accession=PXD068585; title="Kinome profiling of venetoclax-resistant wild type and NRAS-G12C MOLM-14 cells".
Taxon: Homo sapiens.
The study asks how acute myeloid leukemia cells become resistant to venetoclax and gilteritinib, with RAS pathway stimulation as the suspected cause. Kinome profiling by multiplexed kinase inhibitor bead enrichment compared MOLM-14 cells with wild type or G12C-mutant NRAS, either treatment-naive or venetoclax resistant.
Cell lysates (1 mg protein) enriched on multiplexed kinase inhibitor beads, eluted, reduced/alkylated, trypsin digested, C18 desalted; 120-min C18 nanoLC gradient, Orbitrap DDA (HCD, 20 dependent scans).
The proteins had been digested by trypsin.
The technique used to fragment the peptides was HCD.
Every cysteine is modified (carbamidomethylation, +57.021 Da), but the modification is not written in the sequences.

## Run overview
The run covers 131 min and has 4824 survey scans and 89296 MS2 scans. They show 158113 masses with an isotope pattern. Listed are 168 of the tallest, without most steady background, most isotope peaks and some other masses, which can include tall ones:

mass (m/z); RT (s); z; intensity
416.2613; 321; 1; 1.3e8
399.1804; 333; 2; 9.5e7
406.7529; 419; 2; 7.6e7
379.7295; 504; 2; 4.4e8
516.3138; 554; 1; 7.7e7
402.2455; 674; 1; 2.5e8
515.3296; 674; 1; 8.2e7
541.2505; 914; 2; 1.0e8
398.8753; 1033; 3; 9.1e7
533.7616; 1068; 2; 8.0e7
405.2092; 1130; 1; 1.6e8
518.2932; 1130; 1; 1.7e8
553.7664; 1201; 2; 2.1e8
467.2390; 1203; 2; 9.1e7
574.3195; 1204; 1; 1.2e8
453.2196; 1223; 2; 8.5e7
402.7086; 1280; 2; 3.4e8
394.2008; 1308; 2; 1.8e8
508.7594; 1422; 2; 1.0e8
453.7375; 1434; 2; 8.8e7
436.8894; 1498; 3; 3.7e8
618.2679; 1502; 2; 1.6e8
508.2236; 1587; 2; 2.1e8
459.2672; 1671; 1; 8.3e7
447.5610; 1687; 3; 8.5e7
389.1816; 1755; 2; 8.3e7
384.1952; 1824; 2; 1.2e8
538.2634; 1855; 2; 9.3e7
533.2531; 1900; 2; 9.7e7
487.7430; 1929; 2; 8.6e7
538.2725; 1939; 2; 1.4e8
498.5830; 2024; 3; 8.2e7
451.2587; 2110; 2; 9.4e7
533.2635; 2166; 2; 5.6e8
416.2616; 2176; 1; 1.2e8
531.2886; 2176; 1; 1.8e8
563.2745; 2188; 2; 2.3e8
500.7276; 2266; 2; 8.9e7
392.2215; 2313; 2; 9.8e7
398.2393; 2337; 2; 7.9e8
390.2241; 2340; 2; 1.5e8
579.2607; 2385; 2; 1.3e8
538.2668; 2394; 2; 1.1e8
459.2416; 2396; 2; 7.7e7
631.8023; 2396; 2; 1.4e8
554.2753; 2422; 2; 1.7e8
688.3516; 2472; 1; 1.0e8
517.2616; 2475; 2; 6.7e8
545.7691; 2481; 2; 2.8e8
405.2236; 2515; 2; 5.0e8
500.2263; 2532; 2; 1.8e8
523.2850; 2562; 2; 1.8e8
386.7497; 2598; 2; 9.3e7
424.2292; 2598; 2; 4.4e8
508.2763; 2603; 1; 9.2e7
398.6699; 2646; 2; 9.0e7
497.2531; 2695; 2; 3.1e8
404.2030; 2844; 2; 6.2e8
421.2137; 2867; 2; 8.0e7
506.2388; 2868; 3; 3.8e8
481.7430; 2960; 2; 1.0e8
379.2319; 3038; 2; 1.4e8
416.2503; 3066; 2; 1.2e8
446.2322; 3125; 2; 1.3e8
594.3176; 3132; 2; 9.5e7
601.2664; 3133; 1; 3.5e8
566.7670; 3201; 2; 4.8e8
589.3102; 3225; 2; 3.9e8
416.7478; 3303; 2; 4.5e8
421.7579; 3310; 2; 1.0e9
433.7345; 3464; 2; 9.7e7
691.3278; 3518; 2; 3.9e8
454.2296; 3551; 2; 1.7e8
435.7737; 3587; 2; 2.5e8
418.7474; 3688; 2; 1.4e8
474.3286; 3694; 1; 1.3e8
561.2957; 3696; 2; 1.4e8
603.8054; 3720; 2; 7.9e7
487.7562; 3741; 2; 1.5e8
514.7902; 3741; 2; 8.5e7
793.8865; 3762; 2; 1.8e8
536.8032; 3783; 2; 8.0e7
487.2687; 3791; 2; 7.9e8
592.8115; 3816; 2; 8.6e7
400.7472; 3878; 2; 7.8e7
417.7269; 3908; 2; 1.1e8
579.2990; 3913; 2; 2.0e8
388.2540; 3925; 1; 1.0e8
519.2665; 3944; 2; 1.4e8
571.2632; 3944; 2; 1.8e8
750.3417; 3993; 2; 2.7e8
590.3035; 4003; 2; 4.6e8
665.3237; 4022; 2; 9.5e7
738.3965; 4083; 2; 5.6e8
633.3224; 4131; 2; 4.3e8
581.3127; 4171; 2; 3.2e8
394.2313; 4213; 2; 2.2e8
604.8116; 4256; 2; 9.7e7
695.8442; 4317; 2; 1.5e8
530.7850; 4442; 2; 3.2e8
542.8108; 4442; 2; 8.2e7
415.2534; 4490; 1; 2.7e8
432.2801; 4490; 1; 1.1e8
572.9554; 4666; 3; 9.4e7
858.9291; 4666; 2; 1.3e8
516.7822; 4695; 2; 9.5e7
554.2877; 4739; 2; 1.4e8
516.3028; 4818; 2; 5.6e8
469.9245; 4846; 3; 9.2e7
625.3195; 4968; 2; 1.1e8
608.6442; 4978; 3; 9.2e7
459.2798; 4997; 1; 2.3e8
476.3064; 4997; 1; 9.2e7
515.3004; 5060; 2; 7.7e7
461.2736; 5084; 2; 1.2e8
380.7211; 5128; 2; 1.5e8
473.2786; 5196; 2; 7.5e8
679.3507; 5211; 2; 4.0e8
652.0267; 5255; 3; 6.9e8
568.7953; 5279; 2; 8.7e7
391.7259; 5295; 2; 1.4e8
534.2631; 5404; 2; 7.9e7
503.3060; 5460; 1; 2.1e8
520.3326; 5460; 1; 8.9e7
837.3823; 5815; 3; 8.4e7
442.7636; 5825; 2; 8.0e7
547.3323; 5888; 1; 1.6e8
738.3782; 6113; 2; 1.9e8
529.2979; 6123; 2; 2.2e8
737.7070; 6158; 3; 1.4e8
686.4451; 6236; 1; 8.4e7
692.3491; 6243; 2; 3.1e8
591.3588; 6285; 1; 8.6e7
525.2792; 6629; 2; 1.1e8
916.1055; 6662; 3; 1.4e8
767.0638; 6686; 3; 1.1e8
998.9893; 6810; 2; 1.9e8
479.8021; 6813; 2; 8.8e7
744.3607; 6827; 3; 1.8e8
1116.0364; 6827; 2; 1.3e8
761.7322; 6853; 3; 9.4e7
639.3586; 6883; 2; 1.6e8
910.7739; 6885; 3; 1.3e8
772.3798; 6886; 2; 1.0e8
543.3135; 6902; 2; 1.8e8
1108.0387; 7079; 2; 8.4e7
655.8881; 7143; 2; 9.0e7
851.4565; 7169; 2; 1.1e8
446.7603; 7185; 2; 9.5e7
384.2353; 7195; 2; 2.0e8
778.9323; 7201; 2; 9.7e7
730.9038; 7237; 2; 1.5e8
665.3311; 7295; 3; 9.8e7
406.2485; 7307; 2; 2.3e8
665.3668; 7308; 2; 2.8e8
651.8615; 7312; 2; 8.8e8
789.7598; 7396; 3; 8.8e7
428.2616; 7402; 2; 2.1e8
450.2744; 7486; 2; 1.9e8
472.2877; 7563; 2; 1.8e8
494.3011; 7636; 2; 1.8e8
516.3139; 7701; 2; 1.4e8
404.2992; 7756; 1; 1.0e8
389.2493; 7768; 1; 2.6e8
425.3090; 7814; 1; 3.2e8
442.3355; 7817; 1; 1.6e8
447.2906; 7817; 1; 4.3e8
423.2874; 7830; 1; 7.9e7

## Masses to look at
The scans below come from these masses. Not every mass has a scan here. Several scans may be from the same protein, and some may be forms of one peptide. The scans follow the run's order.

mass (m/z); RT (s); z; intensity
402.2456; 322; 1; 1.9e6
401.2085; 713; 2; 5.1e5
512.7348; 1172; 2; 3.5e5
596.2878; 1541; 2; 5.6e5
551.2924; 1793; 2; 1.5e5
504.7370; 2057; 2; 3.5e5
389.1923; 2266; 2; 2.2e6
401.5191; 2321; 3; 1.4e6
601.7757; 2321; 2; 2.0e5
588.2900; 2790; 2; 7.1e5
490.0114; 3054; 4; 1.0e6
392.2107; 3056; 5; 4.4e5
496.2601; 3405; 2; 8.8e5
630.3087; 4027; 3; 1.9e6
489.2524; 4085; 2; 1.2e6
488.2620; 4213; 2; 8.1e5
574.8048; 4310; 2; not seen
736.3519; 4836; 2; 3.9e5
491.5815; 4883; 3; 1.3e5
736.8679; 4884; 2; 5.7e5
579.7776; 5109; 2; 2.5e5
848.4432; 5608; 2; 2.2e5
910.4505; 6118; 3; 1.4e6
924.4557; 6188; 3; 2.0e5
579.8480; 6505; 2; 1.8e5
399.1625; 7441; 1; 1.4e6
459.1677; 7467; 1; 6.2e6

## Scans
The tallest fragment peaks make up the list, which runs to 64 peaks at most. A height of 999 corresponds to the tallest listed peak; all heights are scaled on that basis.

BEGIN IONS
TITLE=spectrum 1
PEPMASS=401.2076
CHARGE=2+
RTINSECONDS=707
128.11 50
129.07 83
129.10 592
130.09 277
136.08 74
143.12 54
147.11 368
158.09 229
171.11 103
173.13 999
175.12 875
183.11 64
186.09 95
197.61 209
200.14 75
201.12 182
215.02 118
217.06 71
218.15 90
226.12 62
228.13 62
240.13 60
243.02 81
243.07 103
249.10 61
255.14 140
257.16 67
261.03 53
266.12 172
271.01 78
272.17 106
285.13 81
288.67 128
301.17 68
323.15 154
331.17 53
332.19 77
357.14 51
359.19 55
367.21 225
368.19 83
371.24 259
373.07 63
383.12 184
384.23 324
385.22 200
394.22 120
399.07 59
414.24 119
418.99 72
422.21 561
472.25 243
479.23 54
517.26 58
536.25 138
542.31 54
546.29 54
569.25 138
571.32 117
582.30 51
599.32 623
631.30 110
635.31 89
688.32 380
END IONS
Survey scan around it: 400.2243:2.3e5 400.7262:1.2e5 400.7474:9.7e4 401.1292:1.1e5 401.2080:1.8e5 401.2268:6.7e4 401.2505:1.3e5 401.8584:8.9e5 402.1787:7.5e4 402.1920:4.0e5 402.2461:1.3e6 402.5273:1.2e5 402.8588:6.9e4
Identified fragments:
* 129.10 = y1-H2O+
* 130.09 = y1-NH3+
* 143.12 = a2+
* 147.11 = y1+
* 171.11 = b2+
* 200.14 = a3+
* 201.12 = y2-NH3+
* 218.15 = y2+
* 228.13 = b3+
* 517.26 = y5+
* 631.30 = y7+
* 688.32 = y8+
ID: LGGGPSDAK
Confidence: confident
Protein: RAC-beta serine/threonine-protein kinase (AKT2, P31751)

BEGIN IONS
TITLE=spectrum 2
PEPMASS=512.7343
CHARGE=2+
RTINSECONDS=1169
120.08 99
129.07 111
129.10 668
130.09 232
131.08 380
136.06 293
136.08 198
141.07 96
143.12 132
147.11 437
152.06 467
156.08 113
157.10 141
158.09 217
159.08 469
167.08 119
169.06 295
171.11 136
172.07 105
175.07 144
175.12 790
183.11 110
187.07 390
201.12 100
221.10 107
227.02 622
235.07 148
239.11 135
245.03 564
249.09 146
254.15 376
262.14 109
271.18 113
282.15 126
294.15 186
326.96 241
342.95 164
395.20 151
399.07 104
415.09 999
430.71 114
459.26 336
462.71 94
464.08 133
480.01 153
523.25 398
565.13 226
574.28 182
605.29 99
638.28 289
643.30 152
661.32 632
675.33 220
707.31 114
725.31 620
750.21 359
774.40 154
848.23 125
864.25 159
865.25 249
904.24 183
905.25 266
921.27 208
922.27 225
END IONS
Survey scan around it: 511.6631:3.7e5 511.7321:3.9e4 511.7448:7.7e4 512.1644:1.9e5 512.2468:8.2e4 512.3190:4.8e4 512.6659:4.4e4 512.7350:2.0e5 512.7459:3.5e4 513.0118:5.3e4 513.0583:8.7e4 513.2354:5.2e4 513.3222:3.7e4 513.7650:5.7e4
Identified fragments:
* 129.10 = y1-H2O+
* 130.09 = y1-NH3+
* 147.11 = y1+
* 159.08 = a2+
* 169.06 = b2-H2O+
* 187.07 = b2+
* 282.15 = b3-H2O+
* 294.15 = y2+
* 395.20 = y3+
* 459.26 = y5-CH4SO+
* 523.25 = y5+
* 574.28 = y6-CH4SO+
* 638.28 = y6+
* 661.32 = y7-CH4SO+
* 707.31 = y7-H2O+
* 725.31 = y7+
* 774.40 = y8-CH4SO+
ID: EGISDGATM[Oxidation]K
Confidence: confident
Protein: RAC-beta serine/threonine-protein kinase (AKT2, P31751)

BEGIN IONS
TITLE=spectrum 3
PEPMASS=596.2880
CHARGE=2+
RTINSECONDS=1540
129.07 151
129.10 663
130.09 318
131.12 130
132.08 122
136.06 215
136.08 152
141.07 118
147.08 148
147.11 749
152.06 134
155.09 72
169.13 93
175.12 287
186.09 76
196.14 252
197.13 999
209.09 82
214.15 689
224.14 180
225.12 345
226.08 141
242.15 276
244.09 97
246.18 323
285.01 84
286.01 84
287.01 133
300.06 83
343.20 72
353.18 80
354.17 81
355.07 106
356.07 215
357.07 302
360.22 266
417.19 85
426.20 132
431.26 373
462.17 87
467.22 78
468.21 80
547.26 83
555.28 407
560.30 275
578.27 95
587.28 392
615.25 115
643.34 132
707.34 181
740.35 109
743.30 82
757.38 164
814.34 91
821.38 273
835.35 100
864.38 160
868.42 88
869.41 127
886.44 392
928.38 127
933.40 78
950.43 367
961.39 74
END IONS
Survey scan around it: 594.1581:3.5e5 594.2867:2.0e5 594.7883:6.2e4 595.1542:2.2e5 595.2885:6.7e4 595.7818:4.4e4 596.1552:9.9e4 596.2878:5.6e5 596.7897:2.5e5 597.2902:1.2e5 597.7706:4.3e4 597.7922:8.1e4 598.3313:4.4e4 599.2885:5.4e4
Identified fragments:
* 129.10 = y1-H2O+
* 130.09 = y1-NH3+
* 147.11 = y1+
* 186.09 = AN internal
* 214.15 = a2+
* 224.14 = b2-H2O+
* 225.12 = b2-NH3+
* 226.08 = EN-H2O internal
* 242.15 = b2+
* 244.09 = EN internal
* 246.18 = y2+
* 343.20 = a3+
* 353.18 = b3-H2O+
* 360.22 = y3+
* 431.26 = y4+
* 462.17 = NM[Oxidation]EA internal
* 467.22 = b4-H2O+
* 468.21 = b4-NH3+
* 560.30 = y5+
* 587.28 = p-H2O++
* 615.25 = b5-NH3+
* 643.34 = y6-CH4SO+
* 707.34 = y6+
* 743.30 = b6-H2O+
* 757.38 = y7-CH4SO+
* 814.34 = b7-H2O+
* 821.38 = y7+
* 928.38 = b8-H2O+
* 933.40 = y8-NH3+
* 950.43 = y8+
ID: QLENM[Oxidation]EANVK
Confidence: confident
Protein: Cyclin-T1 (CCNT1, O60563)

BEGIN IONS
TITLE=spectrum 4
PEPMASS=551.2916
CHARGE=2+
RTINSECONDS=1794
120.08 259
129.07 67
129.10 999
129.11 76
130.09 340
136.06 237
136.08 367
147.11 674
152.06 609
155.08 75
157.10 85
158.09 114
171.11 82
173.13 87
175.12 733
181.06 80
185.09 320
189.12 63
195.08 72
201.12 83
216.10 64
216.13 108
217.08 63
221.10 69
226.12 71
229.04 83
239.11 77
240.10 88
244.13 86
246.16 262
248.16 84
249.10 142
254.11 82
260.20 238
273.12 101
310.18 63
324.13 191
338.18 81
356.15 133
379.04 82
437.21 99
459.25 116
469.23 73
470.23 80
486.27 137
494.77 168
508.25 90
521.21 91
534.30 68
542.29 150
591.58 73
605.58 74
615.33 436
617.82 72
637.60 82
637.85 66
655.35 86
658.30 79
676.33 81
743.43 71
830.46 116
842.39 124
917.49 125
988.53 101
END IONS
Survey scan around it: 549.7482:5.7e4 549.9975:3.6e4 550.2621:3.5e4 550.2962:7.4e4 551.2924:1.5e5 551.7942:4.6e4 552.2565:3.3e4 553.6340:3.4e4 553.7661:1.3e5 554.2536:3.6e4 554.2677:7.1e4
Identified fragments:
* 129.10 = y1-H2O+
* 130.09 = y1-NH3+
* 147.11 = y1+
* 157.10 = a2+
* 185.09 = b2+
* 244.13 = b5++
* 254.11 = b3-H2O+
* 260.20 = y2+
* 356.15 = PEE internal
* 459.25 = y8++
* 469.23 = PEEI internal
* 470.23 = b5-NH3+
* 494.77 = y9++
* 542.29 = p-H2O++
* 615.33 = y5+
* 743.43 = y6+
* 830.46 = y7+
* 842.39 = b8+
* 917.49 = y8+
* 988.53 = y9+
ID: [Acetyl]-AASSKPEEIK
Confidence: fairly confident
Protein: Cyclin-T1 (CCNT1, O60563)

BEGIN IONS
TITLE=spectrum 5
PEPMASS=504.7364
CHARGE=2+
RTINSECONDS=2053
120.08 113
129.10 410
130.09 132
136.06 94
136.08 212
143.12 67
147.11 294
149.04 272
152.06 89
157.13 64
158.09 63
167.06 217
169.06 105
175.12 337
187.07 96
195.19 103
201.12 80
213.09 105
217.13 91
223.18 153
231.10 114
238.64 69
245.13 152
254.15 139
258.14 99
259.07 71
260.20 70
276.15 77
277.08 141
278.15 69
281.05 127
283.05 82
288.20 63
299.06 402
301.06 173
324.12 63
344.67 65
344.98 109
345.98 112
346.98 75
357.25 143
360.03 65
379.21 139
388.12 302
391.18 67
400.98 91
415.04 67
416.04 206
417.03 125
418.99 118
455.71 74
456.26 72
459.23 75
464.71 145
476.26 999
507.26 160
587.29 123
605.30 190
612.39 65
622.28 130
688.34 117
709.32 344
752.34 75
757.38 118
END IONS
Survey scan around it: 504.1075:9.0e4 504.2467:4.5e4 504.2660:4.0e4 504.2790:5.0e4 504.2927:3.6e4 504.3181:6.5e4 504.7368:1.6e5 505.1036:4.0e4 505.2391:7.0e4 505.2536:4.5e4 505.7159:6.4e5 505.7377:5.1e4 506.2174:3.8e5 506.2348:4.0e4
Relative to scan 2, this peptide measures about 16.00 Da lighter. The peaks in common include that scan's b2+ and y1+. Moved by the same mass: that scan's y2+ to 278.15, y5+ to 507.26, y6+ to 622.28, y7+ to 709.32.
Identified fragments:
* 129.10 = y1-H2O+
* 130.09 = y1-NH3+
* 147.11 = y1+
* 169.06 = b2-H2O+
* 187.07 = b2+
* 245.13 = y5-H2O++
* 278.15 = y2+
* 507.26 = y5+
* 622.28 = y6+
* 709.32 = y7+
ID: EGISDGATMK
Confidence: confident
Protein: RAC-beta serine/threonine-protein kinase (AKT2, P31751)

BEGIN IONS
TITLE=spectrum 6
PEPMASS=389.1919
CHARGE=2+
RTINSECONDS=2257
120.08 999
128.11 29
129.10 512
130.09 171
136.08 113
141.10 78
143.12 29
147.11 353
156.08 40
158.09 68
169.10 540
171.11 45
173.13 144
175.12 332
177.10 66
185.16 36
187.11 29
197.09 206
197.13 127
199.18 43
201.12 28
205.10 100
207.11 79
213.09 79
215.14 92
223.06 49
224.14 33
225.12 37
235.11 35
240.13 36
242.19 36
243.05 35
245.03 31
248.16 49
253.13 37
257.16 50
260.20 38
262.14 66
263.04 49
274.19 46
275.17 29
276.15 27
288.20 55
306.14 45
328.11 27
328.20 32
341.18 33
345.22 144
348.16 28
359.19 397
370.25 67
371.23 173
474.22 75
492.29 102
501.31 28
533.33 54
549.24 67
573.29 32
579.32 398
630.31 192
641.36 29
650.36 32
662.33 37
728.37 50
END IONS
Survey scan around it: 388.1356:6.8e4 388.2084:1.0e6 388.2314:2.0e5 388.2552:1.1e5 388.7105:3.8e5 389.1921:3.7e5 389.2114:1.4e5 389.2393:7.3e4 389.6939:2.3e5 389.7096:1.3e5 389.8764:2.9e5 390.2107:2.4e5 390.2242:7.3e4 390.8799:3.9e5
Identified fragments:
* 120.08 = F immonium
* 129.10 = y1-H2O+
* 130.09 = y1-NH3+
* 147.11 = y1+
* 177.10 = a2+
* 205.10 = b2+
* 262.14 = y2+
* 328.11 = DPD internal
* 341.18 = y3-H2O+
* 359.19 = y3+
* 474.22 = y4+
* 573.29 = y5+
* 630.31 = y6+
ID: FGVDPDK
Confidence: confident
Protein: Cyclin-T1 (CCNT1, O60563)

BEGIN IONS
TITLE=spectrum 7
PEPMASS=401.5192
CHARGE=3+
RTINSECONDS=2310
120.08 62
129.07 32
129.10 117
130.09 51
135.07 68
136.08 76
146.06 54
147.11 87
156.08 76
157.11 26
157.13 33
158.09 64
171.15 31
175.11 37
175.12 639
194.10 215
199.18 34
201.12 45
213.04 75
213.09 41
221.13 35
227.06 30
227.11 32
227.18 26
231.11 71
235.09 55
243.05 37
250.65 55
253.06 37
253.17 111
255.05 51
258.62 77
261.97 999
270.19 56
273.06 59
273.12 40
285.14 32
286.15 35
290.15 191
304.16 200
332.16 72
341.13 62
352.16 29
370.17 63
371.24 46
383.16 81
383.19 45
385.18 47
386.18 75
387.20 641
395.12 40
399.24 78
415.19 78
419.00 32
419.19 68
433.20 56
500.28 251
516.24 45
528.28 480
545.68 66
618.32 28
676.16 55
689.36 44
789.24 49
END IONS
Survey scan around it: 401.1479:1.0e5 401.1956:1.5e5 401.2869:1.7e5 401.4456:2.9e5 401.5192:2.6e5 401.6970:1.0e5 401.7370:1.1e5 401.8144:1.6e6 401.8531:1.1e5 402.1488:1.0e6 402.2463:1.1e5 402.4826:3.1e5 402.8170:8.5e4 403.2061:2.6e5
Identified fragments:
* 120.08 = F immonium
* 157.11 = y1-H2O+
* 158.09 = y1-NH3+
* 175.12 = y1+
* 221.13 = a2+
* 258.62 = y4++
* 286.15 = y2-H2O+
* 304.16 = y2+
* 352.16 = HVD internal
* 386.18 = b3+
* 419.19 = y3+
* 516.24 = y4+
ID: TFHVDSPDER
Confidence: confident
Protein: RAC-beta serine/threonine-protein kinase (AKT2, P31751)

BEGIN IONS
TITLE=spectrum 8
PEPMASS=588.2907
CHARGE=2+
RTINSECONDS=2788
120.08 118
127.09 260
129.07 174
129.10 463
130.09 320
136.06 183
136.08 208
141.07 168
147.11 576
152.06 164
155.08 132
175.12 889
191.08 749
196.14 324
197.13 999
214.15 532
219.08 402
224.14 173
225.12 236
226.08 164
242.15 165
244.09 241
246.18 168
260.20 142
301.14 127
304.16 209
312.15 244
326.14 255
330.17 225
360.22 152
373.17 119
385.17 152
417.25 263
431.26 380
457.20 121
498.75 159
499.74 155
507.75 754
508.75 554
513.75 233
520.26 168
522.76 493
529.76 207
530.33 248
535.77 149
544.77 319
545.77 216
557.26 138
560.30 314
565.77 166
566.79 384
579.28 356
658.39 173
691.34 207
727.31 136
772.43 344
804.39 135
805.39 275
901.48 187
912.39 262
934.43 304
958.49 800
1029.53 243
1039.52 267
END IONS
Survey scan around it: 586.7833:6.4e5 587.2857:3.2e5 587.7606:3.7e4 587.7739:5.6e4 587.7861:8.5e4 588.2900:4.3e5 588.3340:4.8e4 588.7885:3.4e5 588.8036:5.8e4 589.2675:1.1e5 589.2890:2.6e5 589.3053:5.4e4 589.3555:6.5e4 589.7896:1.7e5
Against scan 3, the neutral mass is about 15.99 Da lighter. The peaks in common include that scan's b2+, y1+, y2+, y3+, y4+ and y5+. Moved by the same mass: that scan's y6+ to 691.34, y7+ to 805.39, y8+ to 934.43.
Identified fragments:
* 129.10 = y1-H2O+
* 130.09 = y1-NH3+
* 147.11 = y1+
* 214.15 = a2+
* 224.14 = b2-H2O+
* 225.12 = b2-NH3+
* 242.15 = b2+
* 246.18 = y2+
* 360.22 = y3+
* 431.26 = y4+
* 560.30 = y5+
* 579.28 = p-H2O++
* 691.34 = y6+
* 727.31 = b6-H2O+
* 805.39 = y7+
* 912.39 = b8-H2O+
* 934.43 = y8+
ID: QLENMEANVK
Confidence: confident
Protein: Cyclin-T1 (CCNT1, O60563)

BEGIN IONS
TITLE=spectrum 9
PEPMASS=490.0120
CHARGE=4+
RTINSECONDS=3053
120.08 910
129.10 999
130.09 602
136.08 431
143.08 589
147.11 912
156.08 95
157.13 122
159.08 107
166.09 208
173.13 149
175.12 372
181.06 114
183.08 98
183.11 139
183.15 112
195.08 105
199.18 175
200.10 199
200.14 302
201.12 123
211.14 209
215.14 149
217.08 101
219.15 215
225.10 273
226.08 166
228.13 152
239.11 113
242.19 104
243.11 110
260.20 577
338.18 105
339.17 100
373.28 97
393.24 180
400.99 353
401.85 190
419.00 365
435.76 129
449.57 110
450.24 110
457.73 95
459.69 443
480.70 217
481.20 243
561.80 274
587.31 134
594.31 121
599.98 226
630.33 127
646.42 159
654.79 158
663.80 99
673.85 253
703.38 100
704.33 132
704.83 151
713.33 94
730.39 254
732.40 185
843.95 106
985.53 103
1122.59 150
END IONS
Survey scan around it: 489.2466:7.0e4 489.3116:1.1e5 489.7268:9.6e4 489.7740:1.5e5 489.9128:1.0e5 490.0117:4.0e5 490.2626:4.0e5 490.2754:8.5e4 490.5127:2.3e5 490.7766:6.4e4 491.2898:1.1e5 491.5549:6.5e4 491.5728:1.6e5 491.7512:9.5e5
Identified fragments:
* 129.10 = y1-H2O+
* 130.09 = y1-NH3+
* 143.08 = b2+
* 147.11 = y1+
* 242.19 = y2-H2O+
* 260.20 = y2+
* 338.18 = LSH internal
* 373.28 = y3+
* 435.76 = y8++
* 449.57 = y12+++
* 561.80 = y10++
* 630.33 = y11++
* 646.42 = y6+
* 673.85 = y12++
* 730.39 = y13++
* 843.95 = y15++
* 985.53 = y9+
* 1122.59 = y10+
ID: AAQNLLSHHDSHSSVILK
Confidence: confident
Protein: Cyclin-T1 (CCNT1, O60563)

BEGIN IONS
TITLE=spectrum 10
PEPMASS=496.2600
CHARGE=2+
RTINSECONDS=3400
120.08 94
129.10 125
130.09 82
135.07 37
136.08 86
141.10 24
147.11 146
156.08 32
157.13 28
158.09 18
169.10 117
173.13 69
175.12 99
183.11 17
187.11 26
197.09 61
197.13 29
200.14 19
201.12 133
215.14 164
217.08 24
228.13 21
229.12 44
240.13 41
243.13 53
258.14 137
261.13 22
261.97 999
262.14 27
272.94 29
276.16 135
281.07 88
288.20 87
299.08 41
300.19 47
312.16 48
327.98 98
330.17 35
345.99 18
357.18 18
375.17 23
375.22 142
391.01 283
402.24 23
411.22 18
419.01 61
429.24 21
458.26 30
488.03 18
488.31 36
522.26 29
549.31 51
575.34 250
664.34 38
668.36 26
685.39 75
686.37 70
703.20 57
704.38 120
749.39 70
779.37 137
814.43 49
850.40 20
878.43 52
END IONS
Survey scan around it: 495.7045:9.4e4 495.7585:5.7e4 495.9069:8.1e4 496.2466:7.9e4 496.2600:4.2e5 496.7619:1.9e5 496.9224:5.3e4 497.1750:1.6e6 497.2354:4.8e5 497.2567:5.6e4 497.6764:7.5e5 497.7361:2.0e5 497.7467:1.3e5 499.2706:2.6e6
Identified fragments:
* 129.10 = y1-H2O+
* 130.09 = y1-NH3+
* 147.11 = y1+
* 215.14 = a2+
* 243.13 = b2+
* 262.14 = y2+
* 357.18 = b3+
* 375.22 = y3+
* 458.26 = y4-CH4SO+
* 522.26 = y4+
* 685.39 = y6-CH4SO+
* 749.39 = y6+
* 814.43 = y7-CH4SO+
* 878.43 = y7+
ID: LENLM[Oxidation]LDK
Confidence: confident
Protein: RAC-beta serine/threonine-protein kinase (AKT2, P31751) (or a close relative)

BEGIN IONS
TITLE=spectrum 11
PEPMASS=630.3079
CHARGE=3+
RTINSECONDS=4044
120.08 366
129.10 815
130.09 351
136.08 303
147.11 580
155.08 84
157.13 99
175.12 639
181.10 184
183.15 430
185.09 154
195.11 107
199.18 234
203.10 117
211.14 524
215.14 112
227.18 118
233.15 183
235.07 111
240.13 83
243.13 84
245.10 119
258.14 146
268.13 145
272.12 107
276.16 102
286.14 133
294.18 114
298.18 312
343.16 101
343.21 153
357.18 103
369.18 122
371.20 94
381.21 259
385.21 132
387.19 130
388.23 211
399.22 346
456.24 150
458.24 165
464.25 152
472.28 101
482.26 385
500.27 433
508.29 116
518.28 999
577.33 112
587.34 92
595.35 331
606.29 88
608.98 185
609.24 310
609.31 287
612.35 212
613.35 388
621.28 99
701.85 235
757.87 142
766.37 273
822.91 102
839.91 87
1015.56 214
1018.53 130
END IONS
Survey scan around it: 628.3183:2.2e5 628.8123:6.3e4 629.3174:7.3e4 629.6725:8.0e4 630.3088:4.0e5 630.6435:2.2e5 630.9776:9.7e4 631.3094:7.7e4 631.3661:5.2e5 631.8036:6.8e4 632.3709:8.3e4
Identified fragments:
* 120.08 = F immonium
* 129.10 = y1-H2O+
* 130.09 = y1-NH3+
* 147.11 = y1+
* 181.10 = b2-CH4SO+
* 245.10 = b2+
* 258.14 = y2-H2O+
* 276.16 = y2+
* 294.18 = b3-CH4SO+
* 508.29 = y8++
* 608.98 = p-CH4SO+++
* 609.31 = p-CH4SO+++ 13C
* 701.85 = y12++
* 757.87 = y13-NH3++
* 766.37 = y13++
* 822.91 = y14++
* 1015.56 = y8+
ID: M[Oxidation]PIEGSENPERPFLEK
Confidence: fairly confident
Protein: Cyclin-T1 (CCNT1, O60563)

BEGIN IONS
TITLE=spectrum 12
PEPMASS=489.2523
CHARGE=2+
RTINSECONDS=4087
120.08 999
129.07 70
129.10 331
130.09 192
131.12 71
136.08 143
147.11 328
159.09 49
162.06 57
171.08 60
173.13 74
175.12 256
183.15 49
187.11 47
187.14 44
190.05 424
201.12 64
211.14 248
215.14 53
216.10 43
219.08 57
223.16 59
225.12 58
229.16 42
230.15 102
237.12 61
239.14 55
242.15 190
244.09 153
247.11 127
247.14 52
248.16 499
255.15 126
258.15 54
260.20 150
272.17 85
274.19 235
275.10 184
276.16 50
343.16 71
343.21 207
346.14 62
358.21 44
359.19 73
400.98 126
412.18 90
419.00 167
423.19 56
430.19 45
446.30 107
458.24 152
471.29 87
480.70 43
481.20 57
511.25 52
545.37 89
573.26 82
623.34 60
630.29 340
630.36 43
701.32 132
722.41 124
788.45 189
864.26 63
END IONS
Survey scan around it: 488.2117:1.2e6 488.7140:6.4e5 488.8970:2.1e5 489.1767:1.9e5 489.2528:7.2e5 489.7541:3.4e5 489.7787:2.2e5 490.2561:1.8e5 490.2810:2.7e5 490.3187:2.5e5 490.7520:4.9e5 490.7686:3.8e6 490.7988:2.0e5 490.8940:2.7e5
Identified fragments:
* 129.10 = y1-H2O+
* 130.09 = y1-NH3+
* 147.11 = y1+
* 162.06 = a1+
* 190.05 = b1+
* 215.14 = y4-NH3++
* 260.20 = y2+
* 446.30 = y4+
* 545.37 = y5+
* 788.45 = y7+
ID: [Acetyl]-M[Oxidation]NEVSVIK
Confidence: confident
Protein: RAC-beta serine/threonine-protein kinase (AKT2, P31751)

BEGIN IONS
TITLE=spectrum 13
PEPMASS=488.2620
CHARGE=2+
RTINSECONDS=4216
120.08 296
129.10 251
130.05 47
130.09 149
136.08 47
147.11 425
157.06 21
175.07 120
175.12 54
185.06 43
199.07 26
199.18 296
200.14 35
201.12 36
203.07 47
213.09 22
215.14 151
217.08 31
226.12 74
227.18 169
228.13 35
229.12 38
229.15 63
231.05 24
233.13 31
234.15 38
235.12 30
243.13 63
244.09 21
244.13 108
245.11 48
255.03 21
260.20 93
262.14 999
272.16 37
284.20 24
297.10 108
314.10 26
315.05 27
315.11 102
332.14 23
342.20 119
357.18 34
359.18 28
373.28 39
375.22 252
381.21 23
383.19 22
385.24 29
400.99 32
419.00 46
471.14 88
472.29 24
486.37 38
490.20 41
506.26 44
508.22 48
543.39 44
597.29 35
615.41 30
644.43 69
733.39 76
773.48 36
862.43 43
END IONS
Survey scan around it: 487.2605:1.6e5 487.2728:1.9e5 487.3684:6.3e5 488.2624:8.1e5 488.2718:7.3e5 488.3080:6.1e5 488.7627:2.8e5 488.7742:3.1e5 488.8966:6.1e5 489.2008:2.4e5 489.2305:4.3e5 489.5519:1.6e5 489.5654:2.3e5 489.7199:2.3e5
Relative to scan 10, this peptide measures about 16.00 Da lighter. Shared peaks include scan 10's b2+, b3+, y1+, y2+ and y3+. Moved by the same mass: that scan's y4+ to 506.26, y6+ to 733.39, y7+ to 862.43.
Identified fragments:
* 129.10 = y1-H2O+
* 130.09 = y1-NH3+
* 147.11 = y1+
* 200.14 = NL-CO internal
* 201.12 = LD-CO internal
* 215.14 = a2+
* 228.13 = NL internal
* 229.12 = LD internal
* 243.13 = b2+
* 244.09 = EN internal
* 244.13 = y2-H2O+
* 245.11 = y2-NH3+
* 262.14 = y2+
* 357.18 = b3+
* 359.18 = NLM internal
* 375.22 = y3+
* 506.26 = y4+
* 733.39 = y6+
* 862.43 = y7+
ID: LENLMLDK
Confidence: confident
Protein: RAC-beta serine/threonine-protein kinase (AKT2, P31751) (or a close relative)

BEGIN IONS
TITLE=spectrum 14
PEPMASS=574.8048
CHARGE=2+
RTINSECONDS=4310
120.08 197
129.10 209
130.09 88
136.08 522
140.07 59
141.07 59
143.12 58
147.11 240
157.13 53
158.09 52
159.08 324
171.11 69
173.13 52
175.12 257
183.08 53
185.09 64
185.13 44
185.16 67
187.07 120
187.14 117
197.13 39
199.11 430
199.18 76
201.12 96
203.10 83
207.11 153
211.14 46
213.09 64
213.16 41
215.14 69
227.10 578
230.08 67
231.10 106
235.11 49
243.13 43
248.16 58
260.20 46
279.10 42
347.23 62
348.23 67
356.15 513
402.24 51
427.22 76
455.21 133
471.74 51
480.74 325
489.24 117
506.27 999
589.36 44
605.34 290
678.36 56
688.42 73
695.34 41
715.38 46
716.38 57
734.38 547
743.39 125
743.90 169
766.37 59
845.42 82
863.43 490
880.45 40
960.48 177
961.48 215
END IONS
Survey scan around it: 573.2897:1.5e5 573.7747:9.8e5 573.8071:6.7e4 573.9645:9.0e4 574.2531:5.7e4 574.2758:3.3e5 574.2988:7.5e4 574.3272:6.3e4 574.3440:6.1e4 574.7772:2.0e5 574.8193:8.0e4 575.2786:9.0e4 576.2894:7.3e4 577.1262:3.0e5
Identified fragments:
* 129.10 = y1-H2O+
* 130.09 = y1-NH3+
* 147.11 = y1+
* 203.10 = a2+
* 213.09 = b2-H2O+
* 231.10 = b2+
* 248.16 = y2+
* 589.36 = y5+
* 688.42 = y6+
ID: ETTEVDLLTK
Confidence: fairly confident
Protein: ATP-binding cassette sub-family F member 2 (ABCF2, Q9UG63)
Further peaks fit a co-eluting peptide: DAPEEVPSFR, 2+, precursor 573.78. Ions: y1+ 175.12, b2+ 187.07, y4+ 506.27, y5+ 605.34, y6+ 734.38, y7+ 863.43, y8+ 960.48

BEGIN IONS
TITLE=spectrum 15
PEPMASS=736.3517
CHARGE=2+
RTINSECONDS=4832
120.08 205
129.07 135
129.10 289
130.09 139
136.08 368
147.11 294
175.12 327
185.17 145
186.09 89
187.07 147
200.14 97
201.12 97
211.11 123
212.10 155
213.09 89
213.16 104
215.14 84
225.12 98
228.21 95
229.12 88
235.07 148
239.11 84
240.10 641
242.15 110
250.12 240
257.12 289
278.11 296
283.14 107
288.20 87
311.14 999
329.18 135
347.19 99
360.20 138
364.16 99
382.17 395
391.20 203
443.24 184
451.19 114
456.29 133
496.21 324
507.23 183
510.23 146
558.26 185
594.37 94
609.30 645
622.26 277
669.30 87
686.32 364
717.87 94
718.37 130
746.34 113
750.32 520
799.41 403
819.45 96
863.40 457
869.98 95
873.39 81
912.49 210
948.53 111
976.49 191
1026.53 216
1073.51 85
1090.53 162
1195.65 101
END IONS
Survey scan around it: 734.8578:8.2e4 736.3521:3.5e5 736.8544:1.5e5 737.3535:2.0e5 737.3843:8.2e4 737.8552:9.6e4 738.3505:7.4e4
Identified fragments:
* 175.12 = y1+
* 186.09 = AN internal
* 212.10 = a2+
* 240.10 = b2+
* 242.15 = LQ internal
* 257.12 = AAN internal
* 283.14 = a3+
* 311.14 = b3+
* 360.20 = y3+
* 364.16 = b4-H2O+
* 382.17 = b4+
* 443.24 = y4-CH4SO+
* 496.21 = b5+
* 507.23 = y4+
* 558.26 = y5-CH4SO+
* 609.30 = b6+
* 622.26 = y5+
* 686.32 = y6-CH4SO+
* 750.32 = y6+
* 799.41 = y7-CH4SO+
* 863.40 = y7+
* 912.49 = y8-CH4SO+
* 976.49 = y8+
* 1026.53 = y9-CH4SO+
* 1073.51 = y9-NH3+
* 1090.53 = y9+
ID: [Gln->pyro-Glu]-QQAANLLQDM[Oxidation]GQR
Confidence: confident
Protein: Cyclin-T1 (CCNT1, O60563)

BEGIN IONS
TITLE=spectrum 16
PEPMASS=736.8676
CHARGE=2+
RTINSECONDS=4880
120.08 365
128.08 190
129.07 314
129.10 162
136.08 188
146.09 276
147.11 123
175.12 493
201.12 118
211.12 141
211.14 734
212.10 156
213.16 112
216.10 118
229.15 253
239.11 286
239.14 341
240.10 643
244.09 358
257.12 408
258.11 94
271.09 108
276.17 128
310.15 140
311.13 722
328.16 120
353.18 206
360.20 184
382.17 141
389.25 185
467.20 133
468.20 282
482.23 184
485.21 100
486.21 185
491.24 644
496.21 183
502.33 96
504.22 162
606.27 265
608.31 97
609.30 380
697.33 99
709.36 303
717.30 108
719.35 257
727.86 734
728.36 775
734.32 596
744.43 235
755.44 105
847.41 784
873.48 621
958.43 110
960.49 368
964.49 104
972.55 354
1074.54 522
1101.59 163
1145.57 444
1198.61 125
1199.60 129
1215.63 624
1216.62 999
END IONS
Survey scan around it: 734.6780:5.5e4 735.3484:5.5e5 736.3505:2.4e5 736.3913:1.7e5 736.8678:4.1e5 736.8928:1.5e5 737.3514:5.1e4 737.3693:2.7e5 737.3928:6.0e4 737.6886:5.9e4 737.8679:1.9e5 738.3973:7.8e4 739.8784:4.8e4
Identified fragments:
* 175.12 = y1+
* 216.10 = QD-CO internal
* 239.11 = b2-H2O+
* 240.10 = b2-NH3+
* 244.09 = QD internal
* 257.12 = b2+
* 310.15 = b3-H2O+
* 311.13 = b3-NH3+
* 328.16 = b3+
* 360.20 = y3+
* 382.17 = b4-NH3+
* 491.24 = y4+
* 496.21 = b5-NH3+
* 606.27 = y5+
* 608.31 = b6-H2O+
* 609.30 = b6-NH3+
* 717.30 = y6-NH3+
* 727.86 = p-H2O++
* 728.36 = p-H2O++ 13C
* 734.32 = y6+
* 847.41 = y7+
* 960.49 = y8+
* 964.49 = b9-H2O+
* 1074.54 = y9+
* 1145.57 = y10+
* 1198.61 = y11-H2O+
* 1216.62 = y11+
ID: QQAANLLQDMGQR
Confidence: confident
Protein: Cyclin-T1 (CCNT1, O60563)

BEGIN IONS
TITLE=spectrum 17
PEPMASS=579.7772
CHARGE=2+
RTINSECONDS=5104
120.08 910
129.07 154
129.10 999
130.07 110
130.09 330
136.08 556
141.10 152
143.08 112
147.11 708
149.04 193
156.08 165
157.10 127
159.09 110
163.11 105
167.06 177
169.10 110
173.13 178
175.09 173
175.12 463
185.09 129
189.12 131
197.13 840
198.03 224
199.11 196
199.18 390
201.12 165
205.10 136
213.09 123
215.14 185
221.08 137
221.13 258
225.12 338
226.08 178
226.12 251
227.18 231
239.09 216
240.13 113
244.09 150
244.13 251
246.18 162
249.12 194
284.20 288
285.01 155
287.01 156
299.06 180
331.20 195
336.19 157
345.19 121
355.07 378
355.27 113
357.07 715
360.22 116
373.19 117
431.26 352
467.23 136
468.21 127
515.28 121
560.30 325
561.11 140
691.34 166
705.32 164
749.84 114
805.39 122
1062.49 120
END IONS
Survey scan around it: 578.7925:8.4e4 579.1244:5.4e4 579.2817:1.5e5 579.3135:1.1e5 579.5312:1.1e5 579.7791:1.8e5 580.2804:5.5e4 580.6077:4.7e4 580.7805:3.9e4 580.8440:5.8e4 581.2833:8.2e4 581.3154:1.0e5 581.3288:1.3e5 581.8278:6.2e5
Relative to scan 8, this peptide measures about 17.03 Da lighter. The peaks in common include that scan's y1+, y2+, y3+, y4+, y5+, y6+ and y7+. Shifted by that mass: scan 8's b2+ to 225.12.
Identified fragments:
* 129.10 = y1-H2O+
* 130.09 = y1-NH3+
* 147.11 = y1+
* 197.13 = a2+
* 225.12 = b2+
* 246.18 = y2+
* 360.22 = y3+
* 431.26 = y4+
* 468.21 = b4+
* 560.30 = y5+
* 691.34 = y6+
* 805.39 = y7+
ID: [Gln->pyro-Glu]-QLENMEANVK
Confidence: confident
Protein: Cyclin-T1 (CCNT1, O60563)

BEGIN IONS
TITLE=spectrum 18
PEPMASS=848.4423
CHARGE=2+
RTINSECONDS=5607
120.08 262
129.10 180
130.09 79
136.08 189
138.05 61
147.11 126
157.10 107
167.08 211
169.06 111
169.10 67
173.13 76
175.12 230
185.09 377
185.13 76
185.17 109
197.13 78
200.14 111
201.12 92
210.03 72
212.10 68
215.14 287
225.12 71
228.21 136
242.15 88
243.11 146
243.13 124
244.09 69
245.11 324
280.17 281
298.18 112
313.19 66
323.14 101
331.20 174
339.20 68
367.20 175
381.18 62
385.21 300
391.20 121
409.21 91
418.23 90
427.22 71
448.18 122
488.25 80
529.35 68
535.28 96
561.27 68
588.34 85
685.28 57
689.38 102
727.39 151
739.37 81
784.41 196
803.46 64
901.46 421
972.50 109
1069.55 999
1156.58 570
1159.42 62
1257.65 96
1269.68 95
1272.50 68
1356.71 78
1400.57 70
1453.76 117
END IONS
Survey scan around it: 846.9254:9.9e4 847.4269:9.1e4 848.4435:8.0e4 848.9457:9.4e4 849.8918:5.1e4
Identified fragments:
* 129.10 = y1-H2O+
* 130.09 = y1-NH3+
* 147.11 = y1+
* 157.10 = PS-CO internal
* 167.08 = PS-H2O internal
* 169.10 = PA internal
* 173.13 = SL-CO internal
* 185.09 = PS internal
* 201.12 = SL internal
* 215.14 = a2+
* 225.12 = b2-H2O+
* 243.13 = b2+
* 280.17 = LPS-H2O internal
* 298.18 = LPS internal
* 313.19 = y3-H2O+
* 331.20 = y3+
* 381.18 = PAPD internal
* 385.21 = PSLS internal
* 409.21 = b4-H2O+
* 418.23 = y4+
* 427.22 = b4+
* 535.28 = y11++
* 588.34 = y6+
* 689.38 = y7+
* 727.39 = y15++
* 901.46 = y9+
* 972.50 = y10+
* 1069.55 = y11+
* 1156.58 = y12+
* 1269.68 = y13+
* 1356.71 = y14+
* 1453.76 = y15+
ID: ELPSLSPAPDTGLSPSK
Confidence: confident
Protein: Isoform 2 of Phosphatidylinositol 4-kinase beta (PI4KB, Q9UBF8-2) (or a close relative)

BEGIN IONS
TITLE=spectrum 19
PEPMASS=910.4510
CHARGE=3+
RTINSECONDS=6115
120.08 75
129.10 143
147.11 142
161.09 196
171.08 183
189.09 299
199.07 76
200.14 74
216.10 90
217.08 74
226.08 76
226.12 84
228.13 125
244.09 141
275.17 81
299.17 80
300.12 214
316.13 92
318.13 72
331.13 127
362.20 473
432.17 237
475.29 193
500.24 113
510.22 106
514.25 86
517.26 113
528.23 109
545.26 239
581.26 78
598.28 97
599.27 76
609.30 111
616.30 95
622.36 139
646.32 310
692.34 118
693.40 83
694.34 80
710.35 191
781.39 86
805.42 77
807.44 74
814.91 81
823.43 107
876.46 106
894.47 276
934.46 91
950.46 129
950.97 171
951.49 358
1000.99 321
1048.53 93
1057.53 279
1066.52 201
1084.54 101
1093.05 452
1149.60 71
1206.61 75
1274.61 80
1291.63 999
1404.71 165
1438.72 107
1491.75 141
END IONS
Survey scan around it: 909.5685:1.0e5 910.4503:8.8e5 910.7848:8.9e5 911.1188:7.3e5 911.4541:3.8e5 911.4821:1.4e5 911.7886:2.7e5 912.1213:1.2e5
Identified fragments:
* 120.08 = F immonium
* 129.10 = y1-H2O+
* 147.11 = y1+
* 161.09 = a2+
* 171.08 = b2-H2O+
* 189.09 = b2+
* 199.07 = SE-H2O internal
* 200.14 = NL-CO internal
* 216.10 = SQ internal
* 217.08 = SE internal
* 226.08 = EN-H2O internal
* 226.12 = PQ internal
* 228.13 = NL internal
* 244.09 = EN internal
* 275.17 = y2+
* 299.17 = NLA internal
* 300.12 = b3-H2O+
* 318.13 = b3+
* 331.13 = SEN internal
* 362.20 = y3+
* 432.17 = b4+
* 475.29 = y4+
* 517.26 = a5+
* 528.23 = b5-NH3+
* 545.26 = b5+
* 598.28 = b6-H2O+
* 599.27 = b6-NH3+
* 616.30 = b6+
* 622.36 = y5+
* 646.32 = y12++
* 694.34 = y13-NH3++
* 807.44 = y7+
* 814.91 = y15++
* 876.46 = y8-H2O+
* 894.47 = y8+
* 934.46 = y9-NH3+
* 950.46 = y18++
* 950.97 = y18++ 13C
* 951.49 = y9+
* 1000.99 = y19++
* 1048.53 = y20-H2O++
* 1057.53 = y20++
* 1066.52 = y10+
* 1084.54 = y21-NH3++
* 1093.05 = y21++
* 1149.60 = y22++
* 1206.61 = y23++
* 1274.61 = y12-NH3+
* 1291.63 = y12+
* 1404.71 = y13+
* 1438.72 = b14+
* 1491.75 = y14+
ID: TSENLALTGVDHSLPQDGSNAFISQK
Confidence: confident
Protein: Cyclin-T1 (CCNT1, O60563)

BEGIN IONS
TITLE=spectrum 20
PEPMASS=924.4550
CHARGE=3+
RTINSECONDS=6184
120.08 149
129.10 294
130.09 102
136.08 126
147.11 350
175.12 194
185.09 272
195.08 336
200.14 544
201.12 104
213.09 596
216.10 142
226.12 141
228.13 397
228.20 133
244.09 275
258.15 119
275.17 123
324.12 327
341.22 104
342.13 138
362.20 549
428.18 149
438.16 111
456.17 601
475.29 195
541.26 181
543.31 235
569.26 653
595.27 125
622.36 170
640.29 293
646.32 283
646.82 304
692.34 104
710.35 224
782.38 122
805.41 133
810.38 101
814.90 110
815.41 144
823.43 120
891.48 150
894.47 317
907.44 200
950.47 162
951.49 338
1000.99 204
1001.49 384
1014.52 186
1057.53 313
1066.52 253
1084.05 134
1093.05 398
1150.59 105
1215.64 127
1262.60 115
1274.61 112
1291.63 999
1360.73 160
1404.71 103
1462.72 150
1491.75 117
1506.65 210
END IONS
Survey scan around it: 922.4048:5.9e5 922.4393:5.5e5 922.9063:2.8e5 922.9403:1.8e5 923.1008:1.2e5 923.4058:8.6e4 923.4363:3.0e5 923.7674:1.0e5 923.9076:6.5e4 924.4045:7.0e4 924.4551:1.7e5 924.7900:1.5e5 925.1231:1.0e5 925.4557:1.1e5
Compared with scan 19, the neutral mass is about 42.01 Da heavier. The peaks in common include that scan's y12++, y13+, y14+, y15++, y18++, y19++, y20++ and y21++.
Identified fragments:
* 120.08 = F immonium
* 129.10 = y1-H2O+
* 130.09 = y1-NH3+
* 147.11 = y1+
* 200.14 = NL-CO internal
* 201.12 = SL internal
* 213.09 = b2-H2O+
* 216.10 = SQ internal
* 226.12 = PQ internal
* 228.13 = NL internal
* 244.09 = EN internal
* 258.15 = y2-NH3+
* 275.17 = y2+
* 342.13 = b3-H2O+
* 362.20 = y3+
* 456.17 = b4-H2O+
* 475.29 = y4+
* 569.26 = b5-H2O+
* 622.36 = y5+
* 640.29 = b6-H2O+
* 646.32 = y12++
* 646.82 = y12++ 13C
* 814.90 = y15++
* 815.41 = y15++ 13C
* 894.47 = y8+
* 950.47 = y18++
* 951.49 = y9+
* 1000.99 = y19++
* 1001.49 = y19++ 13C
* 1057.53 = y20++
* 1066.52 = y10+
* 1084.05 = y21-H2O++
* 1093.05 = y21++
* 1262.60 = b12-H2O+
* 1274.61 = y12-NH3+
* 1291.63 = y12+
* 1404.71 = y13+
* 1462.72 = b14-H2O+
* 1491.75 = y14+
ID: [Acetyl]-TSENLALTGVDHSLPQDGSNAFISQK
Confidence: tentative
Protein: Cyclin-T1 (CCNT1, O60563), if the peptide is right

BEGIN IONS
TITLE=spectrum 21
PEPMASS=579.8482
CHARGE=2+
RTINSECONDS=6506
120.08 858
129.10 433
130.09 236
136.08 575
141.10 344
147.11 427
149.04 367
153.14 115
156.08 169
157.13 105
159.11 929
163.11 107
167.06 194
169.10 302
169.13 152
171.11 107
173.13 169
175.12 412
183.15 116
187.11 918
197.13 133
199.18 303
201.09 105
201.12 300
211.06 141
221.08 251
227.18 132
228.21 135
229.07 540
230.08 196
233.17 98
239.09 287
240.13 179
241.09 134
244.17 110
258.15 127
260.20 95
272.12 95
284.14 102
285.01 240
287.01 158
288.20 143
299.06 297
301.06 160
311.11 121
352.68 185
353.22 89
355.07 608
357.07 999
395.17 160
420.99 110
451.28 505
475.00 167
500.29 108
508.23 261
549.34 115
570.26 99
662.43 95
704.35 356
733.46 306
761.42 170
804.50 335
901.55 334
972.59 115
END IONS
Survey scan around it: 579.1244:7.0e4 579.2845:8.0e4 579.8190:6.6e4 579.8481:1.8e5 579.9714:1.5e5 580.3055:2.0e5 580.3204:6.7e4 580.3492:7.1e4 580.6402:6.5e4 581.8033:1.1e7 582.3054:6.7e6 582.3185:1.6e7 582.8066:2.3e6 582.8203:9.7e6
Identified fragments:
* 120.08 = F immonium
* 129.10 = y1-H2O+
* 130.09 = y1-NH3+
* 147.11 = y1+
* 159.11 = a2+
* 169.10 = b2-H2O+
* 187.11 = b2+
* 201.12 = y2-NH3+
* 240.13 = b3-H2O+
* 258.15 = b3+
* 353.22 = PAAL internal
* 451.28 = y9++
* 500.29 = PAALF internal
* 549.34 = y5+
* 662.43 = y6+
* 733.46 = y7+
* 804.50 = y8+
* 901.55 = y9+
* 972.59 = y10+
ID: SVAPAALFLAAK
Confidence: confident
Protein: Cyclin-T1 (CCNT1, O60563)

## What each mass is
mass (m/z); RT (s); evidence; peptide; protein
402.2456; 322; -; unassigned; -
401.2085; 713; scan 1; LGGGPSDAK; AKT2
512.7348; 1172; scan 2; EGISDGATM[Oxidation]K; AKT2
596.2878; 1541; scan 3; QLENM[Oxidation]EANVK; CCNT1
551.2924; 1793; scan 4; [Acetyl]-AASSKPEEIK; CCNT1
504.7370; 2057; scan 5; EGISDGATMK; AKT2
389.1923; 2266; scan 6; FGVDPDK; CCNT1
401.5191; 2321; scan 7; TFHVDSPDER; AKT2
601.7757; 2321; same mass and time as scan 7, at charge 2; TFHVDSPDER; AKT2
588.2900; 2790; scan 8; QLENMEANVK; CCNT1
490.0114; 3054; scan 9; AAQNLLSHHDSHSSVILK; CCNT1
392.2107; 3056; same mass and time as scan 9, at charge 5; AAQNLLSHHDSHSSVILK; CCNT1
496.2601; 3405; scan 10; LENLM[Oxidation]LDK; AKT2 (or a close relative)
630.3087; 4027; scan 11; M[Oxidation]PIEGSENPERPFLEK; CCNT1
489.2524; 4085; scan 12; [Acetyl]-M[Oxidation]NEVSVIK; AKT2
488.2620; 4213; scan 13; LENLMLDK; AKT2 (or a close relative)
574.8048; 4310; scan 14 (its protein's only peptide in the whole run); ETTEVDLLTK; ABCF2 (rests on one peptide)
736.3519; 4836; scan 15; [Gln->pyro-Glu]-QQAANLLQDM[Oxidation]GQR; CCNT1
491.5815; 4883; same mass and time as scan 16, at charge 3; QQAANLLQDMGQR; CCNT1
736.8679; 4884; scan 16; QQAANLLQDMGQR; CCNT1
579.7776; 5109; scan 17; [Gln->pyro-Glu]-QLENMEANVK; CCNT1
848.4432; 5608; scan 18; ELPSLSPAPDTGLSPSK; PI4KB (or a close relative)
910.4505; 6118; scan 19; TSENLALTGVDHSLPQDGSNAFISQK; CCNT1
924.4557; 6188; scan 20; [Acetyl]-TSENLALTGVDHSLPQDGSNAFISQK (uncertain); CCNT1, if the peptide is right
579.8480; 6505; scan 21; SVAPAALFLAAK; CCNT1
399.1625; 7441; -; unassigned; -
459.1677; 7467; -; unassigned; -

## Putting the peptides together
- Scans 1, 2, 5, 7, 10, 12 and 13: 5 peptides of RAC-beta serine/threonine-protein kinase (AKT2, P31751). These scans cover residues 1-8, 87-96, 278-285, 299-308 and 393-401 of its 481 residues. 1 of the peptides could also come from a close relative.
- Scans 3, 4, 6, 8, 9, 11, 15, 16, 17, 19 and 21: 8 peptides of Cyclin-T1 (CCNT1, O60563). These scans cover residues 27-33, 39-51, 82-93, 351-376, 406-415, 421-454 and 472-481 of its 726 residues. Scan 20 may belong here too.